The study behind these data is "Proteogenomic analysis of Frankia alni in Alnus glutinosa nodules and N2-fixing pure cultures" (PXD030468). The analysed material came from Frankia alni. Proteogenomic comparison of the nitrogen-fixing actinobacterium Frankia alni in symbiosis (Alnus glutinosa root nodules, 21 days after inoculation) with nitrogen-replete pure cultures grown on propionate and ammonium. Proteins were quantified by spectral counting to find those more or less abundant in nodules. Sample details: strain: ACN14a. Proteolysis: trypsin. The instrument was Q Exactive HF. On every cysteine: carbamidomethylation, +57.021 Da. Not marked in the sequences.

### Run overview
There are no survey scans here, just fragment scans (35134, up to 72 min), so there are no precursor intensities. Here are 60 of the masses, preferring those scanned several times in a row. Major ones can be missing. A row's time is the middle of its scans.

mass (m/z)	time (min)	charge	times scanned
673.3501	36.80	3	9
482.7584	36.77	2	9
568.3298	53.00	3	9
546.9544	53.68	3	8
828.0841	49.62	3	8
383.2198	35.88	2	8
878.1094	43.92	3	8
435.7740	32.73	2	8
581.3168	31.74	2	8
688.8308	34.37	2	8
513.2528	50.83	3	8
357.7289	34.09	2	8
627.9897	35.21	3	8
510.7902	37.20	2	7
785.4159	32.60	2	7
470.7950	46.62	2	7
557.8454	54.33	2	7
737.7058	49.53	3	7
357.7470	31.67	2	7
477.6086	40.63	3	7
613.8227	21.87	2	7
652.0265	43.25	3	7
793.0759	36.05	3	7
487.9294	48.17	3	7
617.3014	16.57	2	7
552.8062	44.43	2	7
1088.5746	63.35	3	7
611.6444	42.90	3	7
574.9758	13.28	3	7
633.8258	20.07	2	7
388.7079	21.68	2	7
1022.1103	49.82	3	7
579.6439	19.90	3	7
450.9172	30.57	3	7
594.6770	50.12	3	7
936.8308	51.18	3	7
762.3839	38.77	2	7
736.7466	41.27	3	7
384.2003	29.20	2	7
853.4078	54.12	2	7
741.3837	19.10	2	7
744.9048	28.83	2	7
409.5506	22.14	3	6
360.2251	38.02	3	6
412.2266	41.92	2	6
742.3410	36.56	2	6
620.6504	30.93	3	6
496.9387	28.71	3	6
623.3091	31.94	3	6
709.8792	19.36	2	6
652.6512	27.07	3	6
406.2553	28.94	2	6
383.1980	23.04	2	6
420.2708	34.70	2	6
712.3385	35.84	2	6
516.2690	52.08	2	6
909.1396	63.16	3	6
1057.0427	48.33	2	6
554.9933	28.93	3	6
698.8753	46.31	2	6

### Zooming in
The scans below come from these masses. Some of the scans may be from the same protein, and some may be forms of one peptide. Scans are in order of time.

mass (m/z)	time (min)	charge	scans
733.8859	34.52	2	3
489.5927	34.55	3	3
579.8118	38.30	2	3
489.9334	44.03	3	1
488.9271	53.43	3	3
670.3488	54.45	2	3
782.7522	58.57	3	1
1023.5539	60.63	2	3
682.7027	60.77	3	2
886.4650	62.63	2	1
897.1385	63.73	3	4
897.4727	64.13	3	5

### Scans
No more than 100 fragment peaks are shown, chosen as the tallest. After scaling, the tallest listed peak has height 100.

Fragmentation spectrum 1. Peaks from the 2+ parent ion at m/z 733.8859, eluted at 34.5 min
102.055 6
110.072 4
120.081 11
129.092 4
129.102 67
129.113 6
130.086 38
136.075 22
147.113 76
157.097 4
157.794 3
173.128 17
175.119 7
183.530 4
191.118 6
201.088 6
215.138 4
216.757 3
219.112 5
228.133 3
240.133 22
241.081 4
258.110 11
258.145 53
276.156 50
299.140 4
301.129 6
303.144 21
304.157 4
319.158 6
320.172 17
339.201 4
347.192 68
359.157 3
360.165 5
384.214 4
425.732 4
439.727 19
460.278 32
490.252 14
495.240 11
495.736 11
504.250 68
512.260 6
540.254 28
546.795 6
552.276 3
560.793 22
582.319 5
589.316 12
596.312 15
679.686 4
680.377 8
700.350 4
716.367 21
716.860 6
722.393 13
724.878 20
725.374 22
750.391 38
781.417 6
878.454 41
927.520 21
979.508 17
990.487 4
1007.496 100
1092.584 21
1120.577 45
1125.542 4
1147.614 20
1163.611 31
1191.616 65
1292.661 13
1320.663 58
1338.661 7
Leading candidate: YRGYPIQELAEK
Match confidence: almost certain, 99%
From: Citrate synthase (gltA, Q0RUE9)
Explained peaks: 1007.496 -> b8; 147.113 -> y1; 347.192 -> y3; 504.250 -> b8^2; 129.102 -> y1-18; 1191.616 -> b10; 1320.663 -> b11; 258.145 -> y2-18; 276.156 -> y2; 1120.577 -> b9; 878.454 -> b7; 130.086 -> y1-17; 750.391 -> b6; 460.278 -> y4; 540.254 -> b4; 560.793 -> b9^2; 136.075 -> immonium Y; 725.374 -> precursor-17^2; 927.520 -> y8; 1092.584 -> a9; 303.144 -> b2-17; 1147.614 -> y10; 724.878 -> precursor-18^2; 439.727 -> b7^2; 320.172 -> b2; 596.312 -> b10^2; 1292.661 -> a11; 722.393 -> a6; 589.316 -> y5; 495.736 -> b8-17^2; 258.110 -> QE internal; 495.240 -> b8-18^2; 102.055 -> immonium E; 201.088 -> AE internal; 129.113 -> immonium R; 512.260 -> a4; 360.165 -> b3-17; 700.350 -> y6-17; 339.201 -> PIQ internal; 552.276 -> b9-17^2

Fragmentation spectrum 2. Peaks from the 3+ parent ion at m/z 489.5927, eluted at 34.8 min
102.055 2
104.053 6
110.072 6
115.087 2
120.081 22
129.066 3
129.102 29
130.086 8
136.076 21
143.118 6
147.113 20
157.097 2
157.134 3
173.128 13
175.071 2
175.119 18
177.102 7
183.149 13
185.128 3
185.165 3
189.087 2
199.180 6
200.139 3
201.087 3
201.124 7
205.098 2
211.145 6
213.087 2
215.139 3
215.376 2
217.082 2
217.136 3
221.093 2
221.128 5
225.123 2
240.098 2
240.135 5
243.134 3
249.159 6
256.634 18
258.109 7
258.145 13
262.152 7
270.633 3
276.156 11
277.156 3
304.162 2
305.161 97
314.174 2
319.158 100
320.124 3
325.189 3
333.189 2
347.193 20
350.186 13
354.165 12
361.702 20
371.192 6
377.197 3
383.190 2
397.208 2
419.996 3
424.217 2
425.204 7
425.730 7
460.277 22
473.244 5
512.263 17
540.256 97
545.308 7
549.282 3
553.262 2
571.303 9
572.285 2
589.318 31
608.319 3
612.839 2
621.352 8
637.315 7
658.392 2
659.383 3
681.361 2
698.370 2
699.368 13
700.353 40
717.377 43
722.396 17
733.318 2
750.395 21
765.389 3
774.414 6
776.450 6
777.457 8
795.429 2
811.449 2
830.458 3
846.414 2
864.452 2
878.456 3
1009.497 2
Same neutral mass as scan 1, in a different charge state and at about the same time. The peaks in common include scan 1's b4, b6, b7, y1, y2, y3, y4 and y5.
Leading candidate: YRGYPIQELAEK
Match confidence: almost certain, 99%
From: Citrate synthase (gltA, Q0RUE9)
Explained peaks: 319.158 -> b5^2; 540.256 -> b4; 717.377 -> y6; 700.353 -> y6-17; 589.318 -> y5; 129.102 -> y1-18; 460.277 -> y4; 750.395 -> b6; 136.076 -> immonium Y; 147.113 -> y1; 347.193 -> y3; 512.263 -> a4; 722.396 -> a6; 183.149 -> PI-28 internal; 258.145 -> y2-18; 350.186 -> y6-18^2; 699.368 -> y6-18; 276.156 -> y2; 571.303 -> y5-18; 130.086 -> y1-17; 258.109 -> QE internal; 637.315 -> b5; 371.192 -> IQE internal; 211.145 -> PI internal; 215.139 -> EL-28 internal; 185.128 -> LA internal; 377.197 -> b3; 270.633 -> b4^2; 157.134 -> LA-28 internal; 243.134 -> EL internal; 830.458 -> y7; 878.456 -> b7; 201.087 -> AE internal; 102.055 -> immonium E; 221.093 -> GY internal; 314.174 -> ELA internal; 225.123 -> EL-18 internal; 240.098 -> QE-18 internal

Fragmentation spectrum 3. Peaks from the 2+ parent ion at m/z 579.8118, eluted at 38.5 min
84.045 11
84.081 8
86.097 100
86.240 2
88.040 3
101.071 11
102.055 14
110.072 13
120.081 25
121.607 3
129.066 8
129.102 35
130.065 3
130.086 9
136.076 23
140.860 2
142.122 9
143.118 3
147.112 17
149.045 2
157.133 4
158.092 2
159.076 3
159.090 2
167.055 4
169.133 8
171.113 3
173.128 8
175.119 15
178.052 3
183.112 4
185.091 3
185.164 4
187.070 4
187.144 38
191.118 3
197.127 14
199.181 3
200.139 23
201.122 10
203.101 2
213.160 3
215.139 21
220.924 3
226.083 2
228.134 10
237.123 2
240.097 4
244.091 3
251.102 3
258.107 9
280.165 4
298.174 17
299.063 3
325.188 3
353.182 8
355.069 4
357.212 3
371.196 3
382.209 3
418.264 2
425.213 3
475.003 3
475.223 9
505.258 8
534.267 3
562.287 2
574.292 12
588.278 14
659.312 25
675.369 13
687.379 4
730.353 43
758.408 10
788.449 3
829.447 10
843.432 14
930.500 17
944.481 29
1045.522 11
Leading candidate: ITTLAAYSYR
Match confidence: almost certain, 99%
From: Citrate synthase (gltA, Q0RUE9)
Explained peaks: 86.097 -> immonium L/I; 730.353 -> y6; 187.144 -> a2; 944.481 -> y8; 659.312 -> y5; 136.076 -> immonium Y; 215.139 -> b2; 298.174 -> b3-18; 175.119 -> y1; 588.278 -> y4; 197.127 -> b2-18; 843.432 -> y7; 1045.522 -> y9; 185.091 -> TT-18 internal; 425.213 -> y3; 357.212 -> TLAA internal; 251.102 -> YS internal; 158.092 -> y1-17; 203.101 -> TT internal

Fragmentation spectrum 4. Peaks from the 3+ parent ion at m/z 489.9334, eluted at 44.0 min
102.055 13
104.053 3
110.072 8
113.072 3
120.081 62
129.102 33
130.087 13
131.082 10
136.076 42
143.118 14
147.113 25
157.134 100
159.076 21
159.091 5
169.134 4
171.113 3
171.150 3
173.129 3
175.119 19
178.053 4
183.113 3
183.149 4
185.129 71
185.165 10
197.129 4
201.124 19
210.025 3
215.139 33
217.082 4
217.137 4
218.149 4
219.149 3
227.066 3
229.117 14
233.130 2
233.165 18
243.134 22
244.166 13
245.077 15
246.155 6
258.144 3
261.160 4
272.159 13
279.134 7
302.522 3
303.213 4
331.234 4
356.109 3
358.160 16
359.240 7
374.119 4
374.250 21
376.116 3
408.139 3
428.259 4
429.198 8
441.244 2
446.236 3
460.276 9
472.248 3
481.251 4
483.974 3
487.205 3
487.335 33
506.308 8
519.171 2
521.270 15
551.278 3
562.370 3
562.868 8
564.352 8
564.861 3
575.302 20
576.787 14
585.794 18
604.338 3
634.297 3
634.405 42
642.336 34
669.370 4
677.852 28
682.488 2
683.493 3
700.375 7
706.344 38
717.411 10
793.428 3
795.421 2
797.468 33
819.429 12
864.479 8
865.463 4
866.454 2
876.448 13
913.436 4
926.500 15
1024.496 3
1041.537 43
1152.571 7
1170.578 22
Leading candidate: IALEDEYFIARK
Match confidence: almost certain, 99%
From: Citrate synthase (gltA, Q0RUE9)
Explained peaks: 157.134 -> a2; 185.129 -> b2; 120.081 -> immonium F; 1041.537 -> y8; 136.076 -> immonium Y; 634.405 -> y5; 642.336 -> y10^2; 129.102 -> y1-18; 797.468 -> y6; 215.139 -> LE-28 internal; 487.335 -> y4; 677.852 -> y11^2; 147.113 -> y1; 1170.578 -> y9; 243.134 -> LE internal; 374.250 -> y3; 585.794 -> y9^2; 233.165 -> FI-28 internal; 358.160 -> LED internal; 926.500 -> y7; 521.270 -> y8^2; 245.077 -> ED internal; 576.787 -> y9-18^2; 102.055 -> immonium E; 130.087 -> y1-17; 429.198 -> ALED internal; 1152.571 -> y9-18; 261.160 -> FI internal; 303.213 -> y2; 217.082 -> ED-28 internal; 374.119 -> EDE internal; 487.205 -> LEDE internal; 356.109 -> EDE-18 internal; 408.139 -> DEY internal; 227.066 -> ED-18 internal

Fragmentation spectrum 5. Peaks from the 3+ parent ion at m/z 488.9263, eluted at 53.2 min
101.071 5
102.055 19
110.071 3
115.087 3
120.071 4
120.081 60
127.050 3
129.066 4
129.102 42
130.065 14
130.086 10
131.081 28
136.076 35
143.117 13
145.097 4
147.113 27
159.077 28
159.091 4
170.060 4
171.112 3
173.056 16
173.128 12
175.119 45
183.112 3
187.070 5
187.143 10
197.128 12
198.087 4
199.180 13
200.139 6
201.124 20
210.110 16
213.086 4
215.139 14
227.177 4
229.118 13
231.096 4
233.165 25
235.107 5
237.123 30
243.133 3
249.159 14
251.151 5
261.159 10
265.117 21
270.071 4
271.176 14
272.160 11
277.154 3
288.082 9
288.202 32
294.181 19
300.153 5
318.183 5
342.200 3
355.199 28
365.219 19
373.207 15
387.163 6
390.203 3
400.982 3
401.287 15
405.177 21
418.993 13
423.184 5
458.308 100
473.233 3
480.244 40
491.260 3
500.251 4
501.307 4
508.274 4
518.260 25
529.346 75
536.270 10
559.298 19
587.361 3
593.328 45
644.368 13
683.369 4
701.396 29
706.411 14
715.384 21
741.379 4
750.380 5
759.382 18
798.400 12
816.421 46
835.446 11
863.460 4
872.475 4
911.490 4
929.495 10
Leading candidate: SAITYIDGDAGILR
Match confidence: almost certain, 99%
From: Citrate synthase (gltA, Q0RUE9)
Explained peaks: 458.308 -> y4; 529.346 -> y5; 816.421 -> y8; 175.119 -> y1; 136.076 -> immonium Y; 288.202 -> y2; 237.123 -> TY-28 internal; 701.396 -> y7; 159.077 -> b2; 131.081 -> a2; 355.199 -> b4-18; 518.260 -> b5-18; 265.117 -> TY internal; 201.124 -> ID-28 internal; 173.056 -> DG internal; 401.287 -> y3; 373.207 -> b4; 215.139 -> IT internal; 249.159 -> YI-28 internal; 271.176 -> y2-17; 229.118 -> ID internal; 199.180 -> IL-28 internal; 143.117 -> GI-28 internal; 644.368 -> y6; 197.128 -> IT-18 internal; 272.160 -> b3; 536.270 -> b5; 929.495 -> y9; 187.143 -> IT-28 internal; 288.082 -> DGD internal; 101.071 -> AG-28 internal; 187.070 -> DA internal; 227.177 -> IL internal; 911.490 -> y9-18; 508.274 -> a5; 129.066 -> AG internal; 171.112 -> GI internal; 277.154 -> YI internal

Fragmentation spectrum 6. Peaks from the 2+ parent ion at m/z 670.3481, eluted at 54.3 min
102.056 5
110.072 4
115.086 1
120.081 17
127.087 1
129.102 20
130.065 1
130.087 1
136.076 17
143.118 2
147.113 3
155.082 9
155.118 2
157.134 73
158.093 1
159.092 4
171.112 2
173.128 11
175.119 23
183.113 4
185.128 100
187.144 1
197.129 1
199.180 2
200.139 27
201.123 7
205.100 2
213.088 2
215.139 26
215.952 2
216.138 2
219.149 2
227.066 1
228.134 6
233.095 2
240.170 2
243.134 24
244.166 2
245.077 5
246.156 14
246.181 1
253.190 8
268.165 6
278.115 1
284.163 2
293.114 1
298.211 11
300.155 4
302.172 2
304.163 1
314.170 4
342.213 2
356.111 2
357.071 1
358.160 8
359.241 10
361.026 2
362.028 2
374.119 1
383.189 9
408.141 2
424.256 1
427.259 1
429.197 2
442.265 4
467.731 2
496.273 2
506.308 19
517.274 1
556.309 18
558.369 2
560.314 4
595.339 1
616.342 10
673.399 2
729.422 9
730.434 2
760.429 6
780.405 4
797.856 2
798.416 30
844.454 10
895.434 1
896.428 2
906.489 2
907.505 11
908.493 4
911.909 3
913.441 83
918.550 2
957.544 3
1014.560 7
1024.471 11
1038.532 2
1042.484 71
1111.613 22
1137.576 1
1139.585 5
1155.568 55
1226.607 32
Compared with scan 4, the neutral mass is about 128.10 Da lighter. Shared peaks include that scan's b2. Moved by the same mass: scan 4's y2 to 175.119 (y1 here), y3 to 246.156 (y2 here), y4 to 359.241 (y3 here), y5 to 506.308 (y4 here), y7 to 798.416 (y6 here).
Leading candidate: IALEDEYFIAR
Match confidence: almost certain, 99%
From: Citrate synthase (gltA, Q0RUE9)
Explained peaks: 185.128 -> b2; 913.441 -> y7; 157.134 -> a2; 1042.484 -> y8; 1155.568 -> y9; 1226.607 -> y10; 798.416 -> y6; 215.139 -> LE-28 internal; 243.134 -> LE internal; 175.119 -> y1; 506.308 -> y4; 120.081 -> immonium F; 136.076 -> immonium Y; 246.156 -> y2; 298.211 -> b3; 1024.471 -> y8-18; 359.241 -> y3; 358.160 -> LED internal; 102.056 -> immonium E; 245.077 -> ED internal; 314.170 -> ALE internal; 780.405 -> y6-18; 429.197 -> ALED internal; 408.141 -> DEY internal; 342.213 -> y3-17; 356.111 -> EDE-18 internal; 427.259 -> b4; 227.066 -> ED-18 internal; 374.119 -> EDE internal; 895.434 -> y7-18; 293.114 -> EY internal; 158.093 -> y1-17

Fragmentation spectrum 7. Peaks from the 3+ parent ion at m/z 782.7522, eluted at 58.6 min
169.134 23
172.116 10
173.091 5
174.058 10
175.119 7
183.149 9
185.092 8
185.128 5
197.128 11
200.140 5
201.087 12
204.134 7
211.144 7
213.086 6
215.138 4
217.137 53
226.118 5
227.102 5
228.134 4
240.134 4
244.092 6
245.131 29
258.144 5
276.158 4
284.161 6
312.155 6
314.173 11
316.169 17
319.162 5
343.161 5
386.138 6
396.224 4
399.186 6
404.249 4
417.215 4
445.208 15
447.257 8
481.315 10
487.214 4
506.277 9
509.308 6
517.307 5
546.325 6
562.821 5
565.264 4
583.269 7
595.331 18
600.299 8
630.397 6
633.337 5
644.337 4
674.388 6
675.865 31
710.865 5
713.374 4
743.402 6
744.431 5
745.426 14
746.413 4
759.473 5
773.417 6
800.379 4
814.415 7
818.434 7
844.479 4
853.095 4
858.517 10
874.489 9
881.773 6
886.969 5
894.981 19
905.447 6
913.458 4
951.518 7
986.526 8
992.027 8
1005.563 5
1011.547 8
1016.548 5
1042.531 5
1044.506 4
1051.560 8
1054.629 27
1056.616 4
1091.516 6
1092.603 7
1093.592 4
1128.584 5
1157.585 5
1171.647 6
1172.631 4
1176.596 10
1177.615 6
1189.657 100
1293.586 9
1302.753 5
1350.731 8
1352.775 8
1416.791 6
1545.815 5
Leading candidate: MLAEIGSVENIPSFIAQVKDGK
Match confidence: almost certain, 99%
From: Citrate synthase (gltA, Q0RUE9)
Explained peaks: 1189.657 -> y11; 217.137 -> a2; 245.131 -> b2; 894.981 -> y17^2; 595.331 -> y11^2; 316.169 -> b3; 445.208 -> b4; 745.426 -> y7; 201.087 -> AE internal; 314.173 -> LAE internal; 183.149 -> IP-28 internal; 1051.560 -> y20^2; 447.257 -> y4; 185.092 -> PS internal; 1092.603 -> y10; 211.144 -> IP internal; 951.518 -> y18^2; 204.134 -> y2; 1171.647 -> y11-18; 674.388 -> y6; 546.325 -> y5; 1416.791 -> y13; 244.092 -> EN internal; 773.417 -> y14^2; 1157.585 -> b11; 185.128 -> LA internal; 1302.753 -> y12; 200.140 -> NI-28 internal; 319.162 -> y3; 343.161 -> VEN internal; 258.144 -> IGS internal; 173.091 -> AE-28 internal; 1005.563 -> y9; 1545.815 -> y14; 1172.631 -> y11-17; 644.337 -> PSFIAQ internal; 1044.506 -> b10; 417.215 -> a4; 240.134 -> IGS-18 internal; 228.134 -> NI internal

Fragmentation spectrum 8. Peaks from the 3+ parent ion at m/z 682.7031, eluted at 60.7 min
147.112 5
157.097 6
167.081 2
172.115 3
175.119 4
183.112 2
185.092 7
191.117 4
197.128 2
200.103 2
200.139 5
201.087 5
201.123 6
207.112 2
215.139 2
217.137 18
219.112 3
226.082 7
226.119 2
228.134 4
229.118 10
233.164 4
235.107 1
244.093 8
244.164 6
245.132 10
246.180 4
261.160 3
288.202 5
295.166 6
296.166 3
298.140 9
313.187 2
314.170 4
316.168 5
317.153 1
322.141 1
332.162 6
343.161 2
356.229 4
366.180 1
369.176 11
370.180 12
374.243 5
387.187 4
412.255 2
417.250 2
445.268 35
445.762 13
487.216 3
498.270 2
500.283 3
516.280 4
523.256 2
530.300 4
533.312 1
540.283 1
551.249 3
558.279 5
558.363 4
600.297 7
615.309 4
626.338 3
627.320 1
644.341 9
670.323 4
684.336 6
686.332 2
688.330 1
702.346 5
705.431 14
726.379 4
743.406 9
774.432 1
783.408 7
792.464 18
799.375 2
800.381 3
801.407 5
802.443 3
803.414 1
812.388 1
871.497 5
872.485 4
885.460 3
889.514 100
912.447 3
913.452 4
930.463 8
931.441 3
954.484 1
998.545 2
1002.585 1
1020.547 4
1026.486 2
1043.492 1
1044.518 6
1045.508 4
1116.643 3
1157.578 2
Against scan 7, the neutral mass is about 300.15 Da lighter. The peaks in common include that scan's b2, b3, b10 and b11. Moved by the same mass: scan 7's y4 to 147.112 (y1 here), y5 to 246.180 (y2 here), y6 to 374.243 (y3 here), y9 to 705.431 (y6 here), y10 to 792.464 (y7 here).
Leading candidate: MLAEIGSVENIPSFIAQVK
Match confidence: almost certain, 99%
From: Citrate synthase (gltA, Q0RUE9)
Explained peaks: 889.514 -> y8; 445.268 -> y8^2; 792.464 -> y7; 217.137 -> a2; 705.431 -> y6; 245.132 -> b2; 229.118 -> VE internal; 644.341 -> PSFIAQ internal; 244.093 -> EN internal; 930.463 -> b9; 783.408 -> b8-18; 226.082 -> EN-18 internal; 185.092 -> PS internal; 1044.518 -> b10; 684.336 -> b7-18; 157.097 -> PS-28 internal; 201.123 -> VE-28 internal; 332.162 -> PSF internal; 200.139 -> NI-28 internal; 374.243 -> y3; 316.168 -> b3; 801.407 -> b8; 702.346 -> b7; 201.087 -> AE internal; 147.112 -> y1; 871.497 -> y8-18; 314.170 -> LAE internal; 387.187 -> EIGS internal; 228.134 -> NI internal; 356.229 -> y3-18; 558.363 -> y5; 872.485 -> y8-17; 615.309 -> b6; 233.164 -> FI-28 internal; 246.180 -> y2; 516.280 -> PSFIA internal; 912.447 -> b9-18; 261.160 -> FI internal; 1116.643 -> y10; 343.161 -> VEN internal; 200.103 -> AQ internal; 167.081 -> PS-18 internal; 412.255 -> IAQV internal; 313.187 -> IAQ internal; 207.112 -> SF-28 internal; 1157.578 -> b11; 1026.486 -> b10-18; 1002.585 -> y9; 540.283 -> b5-18; 235.107 -> SF internal

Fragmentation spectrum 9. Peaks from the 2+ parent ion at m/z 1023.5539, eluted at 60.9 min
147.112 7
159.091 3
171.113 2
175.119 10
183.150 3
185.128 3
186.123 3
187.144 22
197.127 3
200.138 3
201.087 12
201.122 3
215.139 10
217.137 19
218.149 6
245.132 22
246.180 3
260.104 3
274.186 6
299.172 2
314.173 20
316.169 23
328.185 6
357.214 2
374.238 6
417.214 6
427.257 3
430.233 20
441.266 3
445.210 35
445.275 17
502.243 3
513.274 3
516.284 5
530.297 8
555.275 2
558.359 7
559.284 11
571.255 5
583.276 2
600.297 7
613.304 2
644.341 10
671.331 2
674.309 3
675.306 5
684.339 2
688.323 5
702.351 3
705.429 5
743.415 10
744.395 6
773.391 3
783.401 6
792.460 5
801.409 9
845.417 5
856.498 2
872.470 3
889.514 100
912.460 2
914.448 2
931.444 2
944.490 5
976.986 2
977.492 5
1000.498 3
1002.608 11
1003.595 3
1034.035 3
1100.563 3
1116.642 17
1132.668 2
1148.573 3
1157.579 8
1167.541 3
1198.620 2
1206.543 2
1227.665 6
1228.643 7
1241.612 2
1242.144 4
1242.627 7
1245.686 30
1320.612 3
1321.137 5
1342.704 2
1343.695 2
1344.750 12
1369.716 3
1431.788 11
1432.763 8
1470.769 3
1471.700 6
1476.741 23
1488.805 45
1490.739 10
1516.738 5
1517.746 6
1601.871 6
Same neutral mass as scan 8, at another charge and at about the same time. Shared peaks include that scan's y2, y3, y5, y6, y7, y8, y9 and y10.
Leading candidate: MLAEIGSVENIPSFIAQVK
Match confidence: almost certain, 99%
From: Citrate synthase (gltA, Q0RUE9)
Explained peaks: 889.514 -> y8; 1488.805 -> y14; 445.210 -> b4; 1245.686 -> y11; 316.169 -> b3; 245.132 -> b2; 314.173 -> LAE internal; 217.137 -> a2; 1116.642 -> y10; 445.275 -> y4; 201.087 -> AE internal; 1344.750 -> y12; 1431.788 -> y13; 1002.608 -> y9; 644.341 -> PSFIAQ internal; 801.409 -> b8; 1157.579 -> b11; 147.112 -> y1; 1228.643 -> y11-17; 558.359 -> y5; 1601.871 -> y15; 1471.700 -> b14-17; 417.214 -> a4; 783.401 -> b8-18; 1227.665 -> y11-18; 374.238 -> y3; 705.429 -> y6; 792.460 -> y7; 516.284 -> PSFIA internal; 185.128 -> LA internal; 246.180 -> y2; 427.257 -> LAEI internal; 702.351 -> b7; 1470.769 -> y14-18; 171.113 -> IG internal; 357.214 -> y3-17; 684.339 -> b7-18; 912.460 -> b9-18; 299.172 -> AQV internal

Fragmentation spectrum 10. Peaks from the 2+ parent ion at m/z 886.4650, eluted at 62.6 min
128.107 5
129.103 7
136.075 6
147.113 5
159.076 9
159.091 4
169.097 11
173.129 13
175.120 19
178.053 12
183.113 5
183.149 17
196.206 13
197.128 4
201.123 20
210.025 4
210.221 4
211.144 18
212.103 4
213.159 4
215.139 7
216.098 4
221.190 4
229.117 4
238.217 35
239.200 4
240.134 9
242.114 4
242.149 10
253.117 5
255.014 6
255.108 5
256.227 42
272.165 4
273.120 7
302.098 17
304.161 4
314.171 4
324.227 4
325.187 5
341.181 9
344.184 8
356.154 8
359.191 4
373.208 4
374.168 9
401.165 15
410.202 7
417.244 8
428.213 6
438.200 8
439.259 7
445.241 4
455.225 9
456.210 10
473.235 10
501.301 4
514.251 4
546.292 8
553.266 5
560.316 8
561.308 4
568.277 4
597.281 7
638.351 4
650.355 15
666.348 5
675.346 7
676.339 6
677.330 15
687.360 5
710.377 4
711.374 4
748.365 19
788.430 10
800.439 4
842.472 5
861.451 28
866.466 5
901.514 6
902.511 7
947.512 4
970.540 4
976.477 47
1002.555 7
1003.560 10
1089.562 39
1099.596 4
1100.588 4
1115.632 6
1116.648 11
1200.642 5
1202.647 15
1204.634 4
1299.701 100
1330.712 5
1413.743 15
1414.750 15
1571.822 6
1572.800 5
Leading candidate: VTGTNPLLDLAMELER
Match confidence: almost certain, 99%
From: Citrate synthase (gltA, Q0RUE9)
Explained peaks: 1299.701 -> y11; 976.477 -> y8; 1089.562 -> y9; 861.451 -> y7; 201.123 -> b2; 748.365 -> y6; 175.120 -> y1; 211.144 -> PL internal; 183.149 -> PL-28 internal; 1202.647 -> y10; 1414.750 -> y12 isotope; 650.355 -> y11^2; 1413.743 -> y12; 677.330 -> y5; 173.129 -> a2; 473.235 -> b5; 456.210 -> b5-17; 240.134 -> b3-18; 455.225 -> b5-18; 159.076 -> TG internal; 341.181 -> b4-18; 374.168 -> TGTN internal; 417.244 -> y3; 546.292 -> y4; 273.120 -> GTN internal; 439.259 -> PLLD internal; 1571.822 -> y14; 553.266 -> b6-17; 666.348 -> b7-17; 255.108 -> GTN-18 internal; 325.187 -> NPL internal; 183.113 -> b2-18; 229.117 -> LD internal; 324.227 -> PLL internal; 359.191 -> b4; 212.103 -> NP internal; 304.161 -> y2; 216.098 -> TN internal; 445.241 -> a5

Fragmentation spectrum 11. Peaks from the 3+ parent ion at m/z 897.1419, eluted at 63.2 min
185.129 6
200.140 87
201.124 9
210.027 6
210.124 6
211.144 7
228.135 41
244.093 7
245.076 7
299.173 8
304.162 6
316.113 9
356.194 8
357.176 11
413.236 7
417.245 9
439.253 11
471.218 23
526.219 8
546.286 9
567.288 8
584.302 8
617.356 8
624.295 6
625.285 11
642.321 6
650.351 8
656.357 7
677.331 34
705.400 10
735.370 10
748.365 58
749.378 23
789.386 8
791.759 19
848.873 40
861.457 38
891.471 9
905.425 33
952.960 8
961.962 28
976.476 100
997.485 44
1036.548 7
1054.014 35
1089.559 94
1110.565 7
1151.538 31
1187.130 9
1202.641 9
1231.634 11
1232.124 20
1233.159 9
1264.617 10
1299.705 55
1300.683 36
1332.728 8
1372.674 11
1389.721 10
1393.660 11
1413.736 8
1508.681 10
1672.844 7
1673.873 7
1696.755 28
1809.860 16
Leading candidate: QVADEVFKVTGTNPLLDLAMELER via the M+1 peak
Match confidence: almost certain, 98%
From: Citrate synthase (gltA, Q0RUE9)
Explained peaks: 976.476 -> y8; 1089.559 -> y9; 200.140 -> a2; 748.365 -> y6; 1299.705 -> y11; 228.135 -> b2; 861.457 -> y7; 677.331 -> y5; 749.378 -> y13-17^2; 1372.674 -> b13-17; 439.253 -> PLLD internal; 625.285 -> b6-17; 735.370 -> b14-17^2; 1389.721 -> b13; 1202.641 -> y10; 201.124 -> VT internal; 546.286 -> y4; 417.245 -> y3; 316.113 -> ADE internal; 526.219 -> b5-17; 299.173 -> b3; 650.351 -> y11^2; 789.386 -> b7; 1413.736 -> y12; 211.144 -> PL internal; 1672.844 -> y15; 245.076 -> DE internal; 185.129 -> LA internal; 304.162 -> y2; 624.295 -> b6-18; 642.321 -> b6; 210.124 -> b2-18

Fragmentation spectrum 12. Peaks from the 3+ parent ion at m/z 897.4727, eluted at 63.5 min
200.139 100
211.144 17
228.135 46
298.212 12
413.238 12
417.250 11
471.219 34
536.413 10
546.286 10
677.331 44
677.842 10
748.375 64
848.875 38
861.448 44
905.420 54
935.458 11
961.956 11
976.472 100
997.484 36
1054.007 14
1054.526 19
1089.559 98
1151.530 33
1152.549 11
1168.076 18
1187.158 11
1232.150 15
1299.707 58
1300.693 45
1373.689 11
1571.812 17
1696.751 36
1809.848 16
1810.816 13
Leading candidate: QVADEVFKVTGTNPLLDLAMELER via the M+2 peak
Match confidence: highly likely, 90%
From: Citrate synthase (gltA, Q0RUE9)
Explained peaks: 976.472 -> y8; 200.139 -> a2; 1089.559 -> y9; 748.375 -> y6; 1299.707 -> y11; 228.135 -> b2; 677.331 -> y5; 861.448 -> y7; 211.144 -> PL internal; 1571.812 -> y14; 413.238 -> LDLA internal; 417.250 -> y3; 546.286 -> y4

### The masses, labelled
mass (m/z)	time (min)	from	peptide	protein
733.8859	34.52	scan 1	YRGYPIQELAEK	gltA
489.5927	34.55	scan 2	YRGYPIQELAEK	gltA
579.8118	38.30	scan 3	ITTLAAYSYR	gltA
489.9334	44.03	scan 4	IALEDEYFIARK	gltA
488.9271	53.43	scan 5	SAITYIDGDAGILR	gltA
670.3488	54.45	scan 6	IALEDEYFIAR	gltA
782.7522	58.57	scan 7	MLAEIGSVENIPSFIAQVKDGK	gltA
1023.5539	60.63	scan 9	MLAEIGSVENIPSFIAQVK	gltA
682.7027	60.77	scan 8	MLAEIGSVENIPSFIAQVK	gltA
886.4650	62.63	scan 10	VTGTNPLLDLAMELER	gltA
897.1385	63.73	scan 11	QVADEVFKVTGTNPLLDLAMELER via the M+1 peak	gltA
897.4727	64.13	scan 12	QVADEVFKVTGTNPLLDLAMELER via the M+2 peak	gltA

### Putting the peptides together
- Scans 1, 2, 3, 4, 5, 6, 7, 8, 9, 10, 11 and 12: 9 peptides of Citrate synthase (gltA, Q0RUE9). These scans cover residues 60-85, 174-183, 280-301 and 324-359 of its 455 residues.